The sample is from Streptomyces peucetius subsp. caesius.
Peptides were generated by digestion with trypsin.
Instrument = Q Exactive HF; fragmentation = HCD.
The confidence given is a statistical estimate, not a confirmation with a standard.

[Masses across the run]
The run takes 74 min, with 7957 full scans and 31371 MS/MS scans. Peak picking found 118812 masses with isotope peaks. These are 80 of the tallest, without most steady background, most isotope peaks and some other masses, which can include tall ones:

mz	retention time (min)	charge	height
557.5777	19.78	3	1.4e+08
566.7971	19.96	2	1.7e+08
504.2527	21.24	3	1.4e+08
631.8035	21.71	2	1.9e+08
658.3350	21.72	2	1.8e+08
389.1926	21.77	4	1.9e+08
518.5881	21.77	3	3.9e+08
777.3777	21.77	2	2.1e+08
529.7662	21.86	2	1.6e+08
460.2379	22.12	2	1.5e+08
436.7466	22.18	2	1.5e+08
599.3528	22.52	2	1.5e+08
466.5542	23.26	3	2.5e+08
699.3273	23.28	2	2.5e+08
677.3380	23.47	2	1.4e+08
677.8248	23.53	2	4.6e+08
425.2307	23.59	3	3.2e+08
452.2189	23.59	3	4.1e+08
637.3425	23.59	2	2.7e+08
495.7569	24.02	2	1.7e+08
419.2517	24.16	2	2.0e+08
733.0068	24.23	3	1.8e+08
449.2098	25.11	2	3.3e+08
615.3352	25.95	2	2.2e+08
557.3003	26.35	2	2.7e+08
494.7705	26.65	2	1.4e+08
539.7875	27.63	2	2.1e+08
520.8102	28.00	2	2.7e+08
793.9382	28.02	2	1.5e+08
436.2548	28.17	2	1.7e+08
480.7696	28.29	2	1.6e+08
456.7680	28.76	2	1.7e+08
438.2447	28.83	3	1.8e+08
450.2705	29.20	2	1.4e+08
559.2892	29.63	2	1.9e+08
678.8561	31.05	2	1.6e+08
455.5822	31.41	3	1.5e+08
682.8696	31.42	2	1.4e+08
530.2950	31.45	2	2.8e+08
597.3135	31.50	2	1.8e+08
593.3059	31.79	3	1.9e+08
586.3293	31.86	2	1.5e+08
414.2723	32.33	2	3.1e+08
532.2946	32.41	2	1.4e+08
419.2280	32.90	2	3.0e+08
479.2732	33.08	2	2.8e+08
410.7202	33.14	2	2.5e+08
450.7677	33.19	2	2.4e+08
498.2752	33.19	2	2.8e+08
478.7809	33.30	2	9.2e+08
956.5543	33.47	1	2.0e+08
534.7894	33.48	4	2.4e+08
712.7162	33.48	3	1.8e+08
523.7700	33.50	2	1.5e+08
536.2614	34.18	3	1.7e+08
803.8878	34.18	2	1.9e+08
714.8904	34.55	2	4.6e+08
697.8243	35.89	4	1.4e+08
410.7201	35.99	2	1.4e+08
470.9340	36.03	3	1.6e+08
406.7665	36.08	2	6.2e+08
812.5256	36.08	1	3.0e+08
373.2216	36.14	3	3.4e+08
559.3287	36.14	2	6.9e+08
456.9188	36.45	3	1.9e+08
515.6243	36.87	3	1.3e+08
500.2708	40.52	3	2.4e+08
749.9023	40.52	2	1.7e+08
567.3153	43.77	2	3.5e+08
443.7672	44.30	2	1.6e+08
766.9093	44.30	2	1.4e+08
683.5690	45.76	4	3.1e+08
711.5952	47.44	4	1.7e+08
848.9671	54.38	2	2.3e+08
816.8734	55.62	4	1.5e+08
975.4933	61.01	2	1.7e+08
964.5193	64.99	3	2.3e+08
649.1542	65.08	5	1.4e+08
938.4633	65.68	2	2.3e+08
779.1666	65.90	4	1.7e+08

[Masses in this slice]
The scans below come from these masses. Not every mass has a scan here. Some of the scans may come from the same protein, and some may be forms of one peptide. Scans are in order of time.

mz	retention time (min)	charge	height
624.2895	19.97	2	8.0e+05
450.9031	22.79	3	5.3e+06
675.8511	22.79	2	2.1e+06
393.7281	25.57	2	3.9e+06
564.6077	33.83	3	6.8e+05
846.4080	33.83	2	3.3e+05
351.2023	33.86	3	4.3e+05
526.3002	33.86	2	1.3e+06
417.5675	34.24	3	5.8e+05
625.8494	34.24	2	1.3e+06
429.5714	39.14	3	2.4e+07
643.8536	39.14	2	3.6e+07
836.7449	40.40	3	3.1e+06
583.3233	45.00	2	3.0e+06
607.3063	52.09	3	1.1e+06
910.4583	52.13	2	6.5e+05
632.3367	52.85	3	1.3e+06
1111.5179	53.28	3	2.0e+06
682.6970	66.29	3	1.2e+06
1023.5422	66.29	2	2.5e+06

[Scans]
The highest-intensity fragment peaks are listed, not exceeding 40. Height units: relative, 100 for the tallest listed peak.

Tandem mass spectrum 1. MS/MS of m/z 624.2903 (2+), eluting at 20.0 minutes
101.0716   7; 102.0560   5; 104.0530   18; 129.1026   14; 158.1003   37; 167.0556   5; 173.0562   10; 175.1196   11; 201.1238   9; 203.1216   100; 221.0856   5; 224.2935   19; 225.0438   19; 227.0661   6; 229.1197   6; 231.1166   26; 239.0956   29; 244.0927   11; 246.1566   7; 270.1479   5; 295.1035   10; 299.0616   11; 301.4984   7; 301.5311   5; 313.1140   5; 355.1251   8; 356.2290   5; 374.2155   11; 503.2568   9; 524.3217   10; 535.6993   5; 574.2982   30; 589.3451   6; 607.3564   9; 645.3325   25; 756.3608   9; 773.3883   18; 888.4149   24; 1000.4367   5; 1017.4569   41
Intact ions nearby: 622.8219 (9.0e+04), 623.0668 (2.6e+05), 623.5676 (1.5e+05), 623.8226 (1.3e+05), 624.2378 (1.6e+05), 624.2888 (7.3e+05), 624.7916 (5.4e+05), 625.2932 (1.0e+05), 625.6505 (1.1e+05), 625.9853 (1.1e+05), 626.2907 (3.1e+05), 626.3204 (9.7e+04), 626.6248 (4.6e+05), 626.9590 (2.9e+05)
Assigned peaks:
175.1196 → y1
246.1566 → y2
374.2155 → y3
503.2568 → y4
574.2982 → y5
645.3325 → y6
773.3883 → y7
888.4149 → y8
1017.4569 → y9
231.1166 → b2
756.3608 → y7-NH3
1000.4367 → y9-NH3
203.1216 → a2
201.1238 → int(VE-CO)
229.1197 → int(VE)
244.0927 → int(DQ)
101.0716 → immonium Q
102.0560 → immonium E
104.0530 → immonium M
Ranking:
- MVEDQAAEQAR - 99%

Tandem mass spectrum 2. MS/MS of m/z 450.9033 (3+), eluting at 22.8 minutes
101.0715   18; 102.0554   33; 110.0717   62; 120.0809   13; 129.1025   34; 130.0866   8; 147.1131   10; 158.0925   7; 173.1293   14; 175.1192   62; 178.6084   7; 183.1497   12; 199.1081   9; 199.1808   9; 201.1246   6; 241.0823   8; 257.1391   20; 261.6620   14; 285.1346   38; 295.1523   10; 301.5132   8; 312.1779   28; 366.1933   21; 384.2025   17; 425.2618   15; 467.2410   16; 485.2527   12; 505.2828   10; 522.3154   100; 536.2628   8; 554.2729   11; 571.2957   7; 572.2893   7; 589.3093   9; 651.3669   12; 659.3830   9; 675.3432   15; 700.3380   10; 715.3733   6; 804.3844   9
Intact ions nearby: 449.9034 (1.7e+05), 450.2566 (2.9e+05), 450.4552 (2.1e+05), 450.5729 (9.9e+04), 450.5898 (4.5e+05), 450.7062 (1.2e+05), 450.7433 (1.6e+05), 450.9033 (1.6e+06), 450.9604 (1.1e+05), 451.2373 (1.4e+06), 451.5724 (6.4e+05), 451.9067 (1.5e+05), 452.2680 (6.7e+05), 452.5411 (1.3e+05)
Assigned peaks:
175.1192 → y1
312.1779 → y2
425.2618 → y3
522.3154 → y4
261.6620 → y4²⁺
651.3669 → y5
285.1346 → b2
384.2025 → b3
485.2527 → b4
572.2893 → b5
700.3380 → b6
158.0925 → y1-NH3
295.1523 → y2-NH3
505.2828 → y4-NH3
366.1933 → b3-H2O
467.2410 → b4-H2O
554.2729 → b5-H2O
257.1391 → a2
173.1293 → int(VT-CO)
201.1246 → int(VT)
101.0715 → immonium Q
102.0554 → immonium E
110.0717 → immonium H
120.0809 → immonium F
Ranking:
- HFVTSQEPIHR - 99%
From: Uricase (pucL, A0ABY6IEH8)

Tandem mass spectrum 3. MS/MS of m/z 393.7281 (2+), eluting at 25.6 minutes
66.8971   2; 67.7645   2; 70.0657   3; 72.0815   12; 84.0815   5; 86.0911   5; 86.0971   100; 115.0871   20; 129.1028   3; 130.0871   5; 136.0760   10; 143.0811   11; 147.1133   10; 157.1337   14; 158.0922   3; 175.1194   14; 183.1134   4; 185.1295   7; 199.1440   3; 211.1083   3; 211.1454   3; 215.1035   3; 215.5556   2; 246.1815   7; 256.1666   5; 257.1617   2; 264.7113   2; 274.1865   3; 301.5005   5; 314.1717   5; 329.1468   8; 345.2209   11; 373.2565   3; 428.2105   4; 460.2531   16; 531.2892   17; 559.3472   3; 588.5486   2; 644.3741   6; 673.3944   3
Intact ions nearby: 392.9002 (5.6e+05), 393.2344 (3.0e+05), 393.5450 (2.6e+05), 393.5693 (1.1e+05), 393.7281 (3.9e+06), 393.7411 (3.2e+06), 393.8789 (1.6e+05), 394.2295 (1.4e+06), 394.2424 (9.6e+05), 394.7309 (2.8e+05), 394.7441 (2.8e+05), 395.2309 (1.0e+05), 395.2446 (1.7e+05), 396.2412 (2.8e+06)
Assigned peaks:
175.1194 → y1
274.1865 → y2
345.2209 → y3
460.2531 → y4
531.2892 → y5
644.3741 → y6
143.0811 → b2
256.1666 → b3
158.0922 → y1-NH3
257.1617 → y2-NH3
115.0871 → a2
157.1337 → int(AL-CO)
185.1295 → int(AL)
72.0815 → immonium V
86.0971 → immonium L/I
Ranking:
- AALADAVR - 99%

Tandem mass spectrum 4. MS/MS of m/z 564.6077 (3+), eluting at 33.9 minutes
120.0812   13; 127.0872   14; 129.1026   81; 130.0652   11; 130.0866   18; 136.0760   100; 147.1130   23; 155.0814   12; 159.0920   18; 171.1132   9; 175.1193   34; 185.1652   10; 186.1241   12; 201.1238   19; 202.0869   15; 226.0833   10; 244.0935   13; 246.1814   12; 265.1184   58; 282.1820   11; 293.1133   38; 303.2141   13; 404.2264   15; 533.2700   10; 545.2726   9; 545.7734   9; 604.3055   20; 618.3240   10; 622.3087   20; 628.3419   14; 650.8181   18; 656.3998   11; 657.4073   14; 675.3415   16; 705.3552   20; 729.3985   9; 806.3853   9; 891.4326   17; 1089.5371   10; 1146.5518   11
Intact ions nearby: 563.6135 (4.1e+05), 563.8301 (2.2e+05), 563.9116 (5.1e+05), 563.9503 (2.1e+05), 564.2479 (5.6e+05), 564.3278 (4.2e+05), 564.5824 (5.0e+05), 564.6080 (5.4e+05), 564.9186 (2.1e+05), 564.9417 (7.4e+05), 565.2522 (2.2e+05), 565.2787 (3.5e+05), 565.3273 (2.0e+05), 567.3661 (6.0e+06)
Assigned peaks:
147.1130 → y1
303.2141 → y2
618.3240 → y5
705.3552 → y6
891.4326 → y7
1089.5371 → y9
545.2726 → y9²⁺
1146.5518 → y10
622.3087 → y11²⁺
650.8181 → y12²⁺
293.1133 → b2
129.1026 → y1-H2O
130.0866 → y1-NH3
265.1184 → a2
127.0872 → int(GP-CO)
155.0814 → int(GP)
136.0760 → immonium Y
159.0920 → immonium W
545.7734 → y9²⁺ iso1
Ranking:
- YQ[+0.9840]VGPGPTWSEADRK - 90%

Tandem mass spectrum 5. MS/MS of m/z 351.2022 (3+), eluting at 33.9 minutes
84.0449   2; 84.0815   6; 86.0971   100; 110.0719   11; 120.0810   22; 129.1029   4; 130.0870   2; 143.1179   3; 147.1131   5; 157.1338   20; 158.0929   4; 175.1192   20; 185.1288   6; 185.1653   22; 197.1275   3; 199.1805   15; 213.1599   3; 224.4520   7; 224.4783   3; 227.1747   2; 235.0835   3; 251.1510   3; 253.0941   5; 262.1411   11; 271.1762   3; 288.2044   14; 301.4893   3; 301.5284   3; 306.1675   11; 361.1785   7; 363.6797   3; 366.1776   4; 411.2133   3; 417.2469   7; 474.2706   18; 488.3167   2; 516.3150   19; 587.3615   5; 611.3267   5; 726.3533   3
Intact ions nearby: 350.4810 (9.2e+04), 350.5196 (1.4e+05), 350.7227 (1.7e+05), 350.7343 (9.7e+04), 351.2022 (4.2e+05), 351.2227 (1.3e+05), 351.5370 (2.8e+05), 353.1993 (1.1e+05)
Assigned peaks:
175.1192 → y1
474.2706 → y4
611.3267 → y5
306.1675 → y5²⁺
726.3533 → y6
363.6797 → y6²⁺
213.1599 → b2
158.0929 → y1-NH3
411.2133 → y7-H2O²⁺
185.1653 → a2
157.1338 → int(LA-CO)
185.1288 → int(LA)
251.1510 → int(HL)
253.0941 → int(DH)
366.1776 → int(IDH)
86.0971 → immonium L/I
110.0719 → immonium H
Ranking:
- LVIDHLADR - 99%

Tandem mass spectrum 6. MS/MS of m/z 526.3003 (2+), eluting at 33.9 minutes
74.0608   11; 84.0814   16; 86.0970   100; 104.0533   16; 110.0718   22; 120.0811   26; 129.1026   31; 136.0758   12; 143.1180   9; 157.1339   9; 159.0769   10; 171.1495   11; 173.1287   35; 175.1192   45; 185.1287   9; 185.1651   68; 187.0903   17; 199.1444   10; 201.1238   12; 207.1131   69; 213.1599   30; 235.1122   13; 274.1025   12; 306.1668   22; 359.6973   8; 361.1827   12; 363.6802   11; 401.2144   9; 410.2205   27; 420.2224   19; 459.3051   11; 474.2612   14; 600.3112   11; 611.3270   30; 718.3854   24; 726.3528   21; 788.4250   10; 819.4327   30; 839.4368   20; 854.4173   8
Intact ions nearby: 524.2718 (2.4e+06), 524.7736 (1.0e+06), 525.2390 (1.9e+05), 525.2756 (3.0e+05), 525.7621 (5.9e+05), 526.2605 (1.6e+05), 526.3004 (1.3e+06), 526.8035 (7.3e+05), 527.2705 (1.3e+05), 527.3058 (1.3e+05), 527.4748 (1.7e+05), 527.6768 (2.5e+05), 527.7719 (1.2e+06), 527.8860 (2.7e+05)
The same neutral mass as scan 5, at another charge and at about the same time. Shared peaks include scan 5's b2, y1, y5, y5²⁺, y6 and y6²⁺.
Assigned peaks:
175.1192 → y1
361.1827 → y3
611.3270 → y5
306.1668 → y5²⁺
726.3528 → y6
363.6802 → y6²⁺
839.4368 → y7
420.2224 → y7²⁺
213.1599 → b2
185.1651 → a2
157.1339 → int(LA-CO)
185.1287 → int(LA)
86.0970 → immonium L/I
110.0718 → immonium H
Ranking:
- LVIDHLADR - 99%

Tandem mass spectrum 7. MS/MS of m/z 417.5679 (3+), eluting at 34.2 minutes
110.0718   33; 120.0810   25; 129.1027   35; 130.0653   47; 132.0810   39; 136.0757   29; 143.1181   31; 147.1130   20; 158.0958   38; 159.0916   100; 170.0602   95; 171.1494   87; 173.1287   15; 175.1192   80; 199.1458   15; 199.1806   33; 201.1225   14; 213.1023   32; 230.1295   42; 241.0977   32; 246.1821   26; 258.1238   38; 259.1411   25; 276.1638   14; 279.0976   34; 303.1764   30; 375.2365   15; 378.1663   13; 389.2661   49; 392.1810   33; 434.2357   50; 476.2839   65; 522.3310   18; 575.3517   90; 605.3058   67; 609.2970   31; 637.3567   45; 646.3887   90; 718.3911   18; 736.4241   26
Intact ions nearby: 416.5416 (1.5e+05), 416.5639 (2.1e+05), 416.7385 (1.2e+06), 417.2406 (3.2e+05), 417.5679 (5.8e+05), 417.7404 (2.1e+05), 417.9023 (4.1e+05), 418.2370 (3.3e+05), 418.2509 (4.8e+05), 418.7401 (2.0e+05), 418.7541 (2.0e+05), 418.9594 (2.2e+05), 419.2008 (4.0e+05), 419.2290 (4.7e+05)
Assigned peaks:
175.1192 → y1
276.1638 → y2
434.2357 → y4
646.3887 → y6
605.3058 → b5
718.3911 → b6
259.1411 → y2-NH3
136.0757 → immonium Y
Ranking:
- RYAVDLVSATR - 99%

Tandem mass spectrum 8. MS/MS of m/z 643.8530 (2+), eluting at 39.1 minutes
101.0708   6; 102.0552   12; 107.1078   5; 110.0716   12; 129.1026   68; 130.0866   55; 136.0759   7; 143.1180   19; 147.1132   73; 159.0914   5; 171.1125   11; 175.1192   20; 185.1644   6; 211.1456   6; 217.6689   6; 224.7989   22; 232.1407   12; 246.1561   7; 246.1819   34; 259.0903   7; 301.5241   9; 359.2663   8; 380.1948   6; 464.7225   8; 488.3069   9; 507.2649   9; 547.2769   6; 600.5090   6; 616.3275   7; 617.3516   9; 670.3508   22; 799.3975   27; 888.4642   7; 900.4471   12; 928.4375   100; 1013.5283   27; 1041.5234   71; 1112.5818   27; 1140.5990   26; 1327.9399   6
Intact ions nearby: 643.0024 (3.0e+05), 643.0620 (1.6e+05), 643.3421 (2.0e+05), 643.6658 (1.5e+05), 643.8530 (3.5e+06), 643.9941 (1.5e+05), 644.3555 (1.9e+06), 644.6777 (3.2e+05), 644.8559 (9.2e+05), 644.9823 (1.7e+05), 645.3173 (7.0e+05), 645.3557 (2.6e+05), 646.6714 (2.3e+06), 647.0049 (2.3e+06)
Assigned peaks:
147.1132 → y1
246.1819 → y2
359.2663 → y3
488.3069 → y4
617.3516 → y5
171.1125 → b2
670.3508 → b6
799.3975 → b7
928.4375 → b8
464.7225 → b8²⁺
1041.5234 → b9
1140.5990 → b10
129.1026 → y1-H2O
130.0866 → y1-NH3
143.1180 → a2
900.4471 → a8
1013.5283 → a9
102.0552 → immonium E
Ranking:
- GLDRLDEELVK - 99%

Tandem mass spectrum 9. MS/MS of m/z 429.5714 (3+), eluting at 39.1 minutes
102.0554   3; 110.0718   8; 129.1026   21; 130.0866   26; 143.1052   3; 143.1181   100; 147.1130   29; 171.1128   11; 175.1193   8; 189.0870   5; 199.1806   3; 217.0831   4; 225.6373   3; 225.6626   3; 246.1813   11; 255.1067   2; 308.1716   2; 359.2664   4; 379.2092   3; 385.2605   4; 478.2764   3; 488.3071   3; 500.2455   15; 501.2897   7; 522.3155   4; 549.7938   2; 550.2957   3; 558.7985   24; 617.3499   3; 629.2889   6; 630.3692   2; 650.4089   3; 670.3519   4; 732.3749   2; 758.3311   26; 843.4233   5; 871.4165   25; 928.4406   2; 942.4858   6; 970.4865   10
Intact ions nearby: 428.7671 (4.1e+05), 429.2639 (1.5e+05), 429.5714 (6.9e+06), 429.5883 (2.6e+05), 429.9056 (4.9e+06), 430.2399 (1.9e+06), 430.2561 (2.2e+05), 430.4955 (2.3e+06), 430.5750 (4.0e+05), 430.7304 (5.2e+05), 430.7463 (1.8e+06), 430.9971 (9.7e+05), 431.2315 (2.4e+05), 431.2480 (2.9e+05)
Same neutral mass as scan 8, at another charge and at about the same time. The peaks in common include that scan's b2, b6, b8, y1, y2, y3, y4 and y5.
Assigned peaks:
147.1130 → y1
246.1813 → y2
359.2664 → y3
488.3071 → y4
617.3499 → y5
732.3749 → y6
501.2897 → y8²⁺
558.7985 → y9²⁺
171.1128 → b2
670.3519 → b6
928.4406 → b8
129.1026 → y1-H2O
130.0866 → y1-NH3
549.7938 → y9-H2O²⁺
143.1181 → a2
500.2455 → int(DRLD)
102.0554 → immonium E
550.2957 → y9-H2O²⁺ iso1
Ranking:
- GLDRLDEELVK - 99%

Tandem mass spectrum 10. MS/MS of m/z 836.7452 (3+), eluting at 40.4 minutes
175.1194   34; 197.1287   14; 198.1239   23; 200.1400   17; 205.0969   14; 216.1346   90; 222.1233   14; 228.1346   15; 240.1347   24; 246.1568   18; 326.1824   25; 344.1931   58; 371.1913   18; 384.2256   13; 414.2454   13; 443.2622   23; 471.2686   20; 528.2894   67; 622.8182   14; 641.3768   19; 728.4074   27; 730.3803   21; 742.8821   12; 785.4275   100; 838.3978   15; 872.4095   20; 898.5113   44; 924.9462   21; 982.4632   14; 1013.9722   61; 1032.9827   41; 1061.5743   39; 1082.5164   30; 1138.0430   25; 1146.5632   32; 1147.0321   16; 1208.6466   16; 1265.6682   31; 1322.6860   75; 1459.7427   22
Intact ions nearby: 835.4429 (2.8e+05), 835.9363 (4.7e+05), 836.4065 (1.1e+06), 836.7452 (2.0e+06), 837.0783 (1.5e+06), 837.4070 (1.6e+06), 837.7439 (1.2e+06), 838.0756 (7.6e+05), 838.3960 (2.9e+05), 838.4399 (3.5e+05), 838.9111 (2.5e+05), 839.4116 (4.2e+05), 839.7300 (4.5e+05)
Assigned peaks:
175.1194 → y1
246.1568 → y2
414.2454 → y4
471.2686 → y5
528.2894 → y6
641.3768 → y7
728.4074 → y8
785.4275 → y9
898.5113 → y10
1061.5743 → y11
1208.6466 → y12
1265.6682 → y13
1322.6860 → y14
1459.7427 → y15
924.9462 → y19²⁺
982.4632 → y20²⁺
1032.9827 → y21²⁺
1082.5164 → y22²⁺
216.1346 → b2
344.1931 → b3
443.2622 → b4
730.3803 → b7
1138.0430 → y23-NH3²⁺
198.1239 → b2-H2O
326.1824 → b3-H2O
200.1400 → int(QV-CO)
205.0969 → int(GF)
228.1346 → int(QV)
240.1347 → int(PAA)
Ranking:
- SKQVTDAC[+57.0215]GTHGGFYLGSIGGPAAR picked at isotope +1 - 99%

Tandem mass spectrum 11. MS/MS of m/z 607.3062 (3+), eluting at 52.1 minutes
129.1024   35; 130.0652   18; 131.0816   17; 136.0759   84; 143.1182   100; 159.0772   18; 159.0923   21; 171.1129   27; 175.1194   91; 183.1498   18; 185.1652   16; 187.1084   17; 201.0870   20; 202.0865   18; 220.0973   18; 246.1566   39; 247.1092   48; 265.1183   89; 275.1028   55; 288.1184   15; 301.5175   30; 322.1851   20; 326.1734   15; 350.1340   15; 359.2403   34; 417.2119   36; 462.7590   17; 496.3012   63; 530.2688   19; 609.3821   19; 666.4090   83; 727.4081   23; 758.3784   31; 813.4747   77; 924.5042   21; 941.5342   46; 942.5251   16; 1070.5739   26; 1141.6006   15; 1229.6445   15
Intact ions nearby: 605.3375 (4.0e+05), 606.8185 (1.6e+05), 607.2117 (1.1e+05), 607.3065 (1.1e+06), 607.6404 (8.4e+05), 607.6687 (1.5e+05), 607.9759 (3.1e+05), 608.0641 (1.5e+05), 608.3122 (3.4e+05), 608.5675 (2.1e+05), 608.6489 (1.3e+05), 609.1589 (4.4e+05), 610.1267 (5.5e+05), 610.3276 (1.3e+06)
Assigned peaks:
175.1194 → y1
246.1566 → y2
359.2403 → y3
496.3012 → y4
609.3821 → y5
666.4090 → y6
813.4747 → y7
941.5342 → y8
1070.5739 → y9
1141.6006 → y10
350.1340 → b3
924.5042 → y8-NH3
462.7590 → y8-NH3²⁺
275.1028 → b2-H2O
265.1183 → a2
131.0816 → int(SA-CO)
143.1182 → int(GI-CO)
159.0772 → int(SA)
171.1129 → int(GI)
201.0870 → int(AE)
288.1184 → int(ESA)
136.0759 → immonium Y
Ranking:
- EYGIESAEQFGIHLAR - 99%
From: Uricase (pucL, A0ABY6IEH8)

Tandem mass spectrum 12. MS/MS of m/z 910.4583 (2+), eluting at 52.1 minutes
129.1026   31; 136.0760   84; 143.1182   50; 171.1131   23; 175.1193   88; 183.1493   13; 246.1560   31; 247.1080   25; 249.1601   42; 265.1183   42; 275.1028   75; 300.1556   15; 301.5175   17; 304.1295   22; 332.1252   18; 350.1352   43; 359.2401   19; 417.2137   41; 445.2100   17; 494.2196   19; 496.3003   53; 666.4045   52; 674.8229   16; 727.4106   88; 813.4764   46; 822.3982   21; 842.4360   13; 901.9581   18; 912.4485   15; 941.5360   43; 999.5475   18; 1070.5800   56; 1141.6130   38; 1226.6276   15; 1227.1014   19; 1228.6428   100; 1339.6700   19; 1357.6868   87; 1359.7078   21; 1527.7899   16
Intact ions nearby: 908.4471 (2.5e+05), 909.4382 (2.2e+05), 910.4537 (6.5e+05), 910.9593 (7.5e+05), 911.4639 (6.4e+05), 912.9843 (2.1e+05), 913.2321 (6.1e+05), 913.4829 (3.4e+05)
Same neutral mass as scan 11, at another charge and at about the same time. Shared peaks include that scan's y2, y3, y4, y6, y7, y8, y9 and y10.
Assigned peaks:
175.1193 → y1
246.1560 → y2
359.2401 → y3
496.3003 → y4
666.4045 → y6
813.4764 → y7
941.5360 → y8
1070.5800 → y9
1141.6130 → y10
1228.6428 → y11
1357.6868 → y12
1527.7899 → y14
350.1352 → b3
1339.6700 → y12-H2O
275.1028 → b2-H2O
332.1252 → b3-H2O
445.2100 → b4-H2O
265.1183 → a2
143.1182 → int(GI-CO)
171.1131 → int(GI)
300.1556 → int(GIE)
136.0760 → immonium Y
Ranking:
- EYGIESAEQFGIHLAR - 99%
From: Uricase (pucL, A0ABY6IEH8)

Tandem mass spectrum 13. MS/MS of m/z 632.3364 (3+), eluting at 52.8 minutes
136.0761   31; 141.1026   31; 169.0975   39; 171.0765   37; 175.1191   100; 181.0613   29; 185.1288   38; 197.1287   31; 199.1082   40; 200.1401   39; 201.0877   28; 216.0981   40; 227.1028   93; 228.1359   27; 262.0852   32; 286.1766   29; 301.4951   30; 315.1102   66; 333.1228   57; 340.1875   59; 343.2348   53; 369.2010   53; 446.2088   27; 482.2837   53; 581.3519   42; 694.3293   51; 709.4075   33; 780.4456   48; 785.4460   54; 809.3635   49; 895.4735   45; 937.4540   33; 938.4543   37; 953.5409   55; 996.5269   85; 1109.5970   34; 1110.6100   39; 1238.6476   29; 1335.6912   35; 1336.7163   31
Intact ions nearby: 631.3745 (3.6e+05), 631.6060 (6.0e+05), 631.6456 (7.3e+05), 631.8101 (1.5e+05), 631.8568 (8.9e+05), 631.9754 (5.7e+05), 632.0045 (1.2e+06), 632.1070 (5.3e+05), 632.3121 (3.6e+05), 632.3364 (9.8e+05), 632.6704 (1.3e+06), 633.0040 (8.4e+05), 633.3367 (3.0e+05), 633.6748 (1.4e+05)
Assigned peaks:
175.1191 → y1
369.2010 → y3
482.2837 → y4
581.3519 → y5
709.4075 → y6
780.4456 → y7
895.4735 → y8
996.5269 → y9
1109.5970 → y10
1238.6476 → y11
1335.6912 → y12
262.0852 → b2
333.1228 → b3
446.2088 → b4
315.1102 → b3-H2O
185.1288 → int(AL)
199.1082 → int(PE-CO)
200.1401 → int(QV-CO)
227.1028 → int(PE)
228.1359 → int(QV)
286.1766 → int(TAL)
340.1875 → int(LPE)
1110.6100 → y10 iso1
Ranking:
- C[+57.0215]TALLPELTDAQVIGHR picked at isotope +1 - 99%

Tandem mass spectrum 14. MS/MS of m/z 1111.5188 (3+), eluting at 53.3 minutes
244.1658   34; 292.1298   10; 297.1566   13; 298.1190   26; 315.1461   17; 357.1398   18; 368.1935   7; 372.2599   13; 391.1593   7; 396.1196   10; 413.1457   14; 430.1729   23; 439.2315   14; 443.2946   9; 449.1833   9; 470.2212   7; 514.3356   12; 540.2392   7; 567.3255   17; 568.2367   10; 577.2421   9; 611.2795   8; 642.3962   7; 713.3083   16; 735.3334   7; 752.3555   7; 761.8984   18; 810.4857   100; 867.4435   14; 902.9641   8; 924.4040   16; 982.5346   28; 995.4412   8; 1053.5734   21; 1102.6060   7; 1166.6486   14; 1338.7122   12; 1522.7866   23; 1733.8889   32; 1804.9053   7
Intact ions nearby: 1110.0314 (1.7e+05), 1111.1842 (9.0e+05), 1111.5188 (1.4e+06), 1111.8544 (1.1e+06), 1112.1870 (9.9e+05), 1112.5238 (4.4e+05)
Assigned peaks:
244.1658 → y2
372.2599 → y3
443.2946 → y4
514.3356 → y5
642.3962 → y6
810.4857 → y8
982.5346 → y10
1053.5734 → y11
1166.6486 → y12
1338.7122 → y14
1522.7866 → y16
761.8984 → y16²⁺
1733.8889 → y18
867.4435 → y18²⁺
1804.9053 → y19
902.9641 → y19²⁺
315.1461 → b2
430.1729 → b3
577.2421 → b4
298.1190 → b2-NH3
413.1457 → b3-NH3
292.1298 → int(YQ)
297.1566 → int(QAP)
357.1398 → int(PSGD)
368.1935 → int(PAQA)
391.1593 → int(QDF)
439.2315 → int(PAQAA)
449.1833 → int(DFW)
567.3255 → int(PAQAAK)
568.2367 → int(PNPSGD)
Ranking:
- WQDFWDAEGTYQAPNPSGDLAGDPAQAAKPK picked at isotope +1 - 90%

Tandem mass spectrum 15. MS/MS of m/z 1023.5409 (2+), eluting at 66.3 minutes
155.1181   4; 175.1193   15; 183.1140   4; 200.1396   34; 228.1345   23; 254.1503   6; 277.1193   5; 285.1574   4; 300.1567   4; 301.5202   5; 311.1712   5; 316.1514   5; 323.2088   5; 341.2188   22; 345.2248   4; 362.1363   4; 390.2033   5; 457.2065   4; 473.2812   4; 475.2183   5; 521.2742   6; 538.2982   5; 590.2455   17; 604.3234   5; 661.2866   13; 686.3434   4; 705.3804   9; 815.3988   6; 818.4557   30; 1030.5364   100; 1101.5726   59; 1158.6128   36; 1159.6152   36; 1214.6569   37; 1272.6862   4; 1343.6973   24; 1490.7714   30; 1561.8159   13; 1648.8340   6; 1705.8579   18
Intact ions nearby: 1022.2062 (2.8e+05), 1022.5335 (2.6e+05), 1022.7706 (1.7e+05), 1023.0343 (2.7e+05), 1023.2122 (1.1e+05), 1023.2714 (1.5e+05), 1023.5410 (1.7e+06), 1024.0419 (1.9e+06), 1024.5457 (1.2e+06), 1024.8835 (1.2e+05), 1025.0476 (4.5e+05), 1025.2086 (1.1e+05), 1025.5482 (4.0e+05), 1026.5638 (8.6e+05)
Assigned peaks:
175.1193 → y1
345.2248 → y3
473.2812 → y4
604.3234 → y5
818.4557 → y7
1030.5364 → y9
1101.5726 → y10
1214.6569 → y11
1343.6973 → y12
1490.7714 → y13
1561.8159 → y14
1648.8340 → y15
1705.8579 → y16
228.1345 → b2
341.2188 → b3
323.2088 → b3-H2O
538.2982 → b6-H2O
815.3988 → b8-NH3
200.1396 → a2
277.1193 → int(FE)
390.2033 → int(FEL)
Ranking:
- NLLGSAFELAPDLTMQAVR - 99%

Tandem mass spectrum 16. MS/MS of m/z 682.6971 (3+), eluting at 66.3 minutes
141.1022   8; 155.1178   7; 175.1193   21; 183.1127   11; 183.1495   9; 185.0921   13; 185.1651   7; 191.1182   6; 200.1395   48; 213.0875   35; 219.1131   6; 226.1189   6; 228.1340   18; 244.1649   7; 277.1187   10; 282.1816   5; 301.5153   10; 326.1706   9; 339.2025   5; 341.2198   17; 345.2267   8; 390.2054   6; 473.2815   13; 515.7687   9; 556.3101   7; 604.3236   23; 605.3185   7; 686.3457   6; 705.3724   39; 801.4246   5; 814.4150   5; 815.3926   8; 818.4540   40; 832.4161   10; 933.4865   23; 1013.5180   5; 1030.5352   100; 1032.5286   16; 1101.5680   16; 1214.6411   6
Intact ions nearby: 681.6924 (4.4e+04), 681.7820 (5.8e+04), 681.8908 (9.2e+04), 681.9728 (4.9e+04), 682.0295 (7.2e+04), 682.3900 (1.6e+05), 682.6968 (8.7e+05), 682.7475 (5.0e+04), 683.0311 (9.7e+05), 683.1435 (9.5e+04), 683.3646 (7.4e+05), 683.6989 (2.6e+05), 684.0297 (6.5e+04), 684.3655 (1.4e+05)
Same neutral mass as scan 15, in a different charge state and at about the same time. The peaks in common include scan 15's y1, y3, y4, y5, y7, y9, y10 and y11.
Assigned peaks:
175.1193 → y1
345.2267 → y3
473.2815 → y4
604.3236 → y5
705.3724 → y6
818.4540 → y7
933.4865 → y8
1030.5352 → y9
515.7687 → y9²⁺
1101.5680 → y10
1214.6411 → y11
228.1340 → b2
341.2198 → b3
556.3101 → b6
832.4161 → b8
801.4246 → y7-NH3
1013.5180 → y9-NH3
686.3457 → b7-NH3
814.4150 → b8-H2O
815.3926 → b8-NH3
200.1395 → a2
185.0921 → int(PD-CO)
191.1182 → int(AF-CO)
213.0875 → int(PD)
219.1131 → int(AF)
277.1187 → int(FE)
282.1816 → int(LAP)
326.1706 → int(PDL)
390.2054 → int(FEL)
Ranking:
- NLLGSAFELAPDLTMQAVR - 99%

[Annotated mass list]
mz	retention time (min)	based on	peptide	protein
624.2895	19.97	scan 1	MVEDQAAEQAR	-
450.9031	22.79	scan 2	HFVTSQEPIHR	pucL
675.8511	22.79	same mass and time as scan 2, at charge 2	HFVTSQEPIHR	pucL
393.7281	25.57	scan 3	AALADAVR	-
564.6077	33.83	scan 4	YQ[+0.9840]VGPGPTWSEADRK	-
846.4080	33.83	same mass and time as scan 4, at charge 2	YQ[+0.9840]VGPGPTWSEADRK	-
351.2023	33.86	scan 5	LVIDHLADR	-
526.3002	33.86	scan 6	LVIDHLADR	-
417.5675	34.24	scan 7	RYAVDLVSATR	-
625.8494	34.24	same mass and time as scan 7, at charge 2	RYAVDLVSATR	-
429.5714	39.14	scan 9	GLDRLDEELVK	-
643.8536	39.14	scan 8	GLDRLDEELVK	-
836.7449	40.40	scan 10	SKQVTDAC[+57.0215]GTHGGFYLGSIGGPAAR picked at isotope +1	-
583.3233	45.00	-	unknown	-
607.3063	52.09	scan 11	EYGIESAEQFGIHLAR	pucL
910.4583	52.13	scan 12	EYGIESAEQFGIHLAR	pucL
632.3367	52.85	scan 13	C[+57.0215]TALLPELTDAQVIGHR picked at isotope +1	-
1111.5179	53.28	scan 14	WQDFWDAEGTYQAPNPSGDLAGDPAQAAKPK picked at isotope +1	-
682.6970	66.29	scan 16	NLLGSAFELAPDLTMQAVR	-
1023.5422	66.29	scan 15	NLLGSAFELAPDLTMQAVR	-

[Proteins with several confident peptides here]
- Scans 2, 11 and 12: 2 peptides of Uricase (pucL, A0ABY6IEH8). These scans cover residues 70-96 of its 307 residues.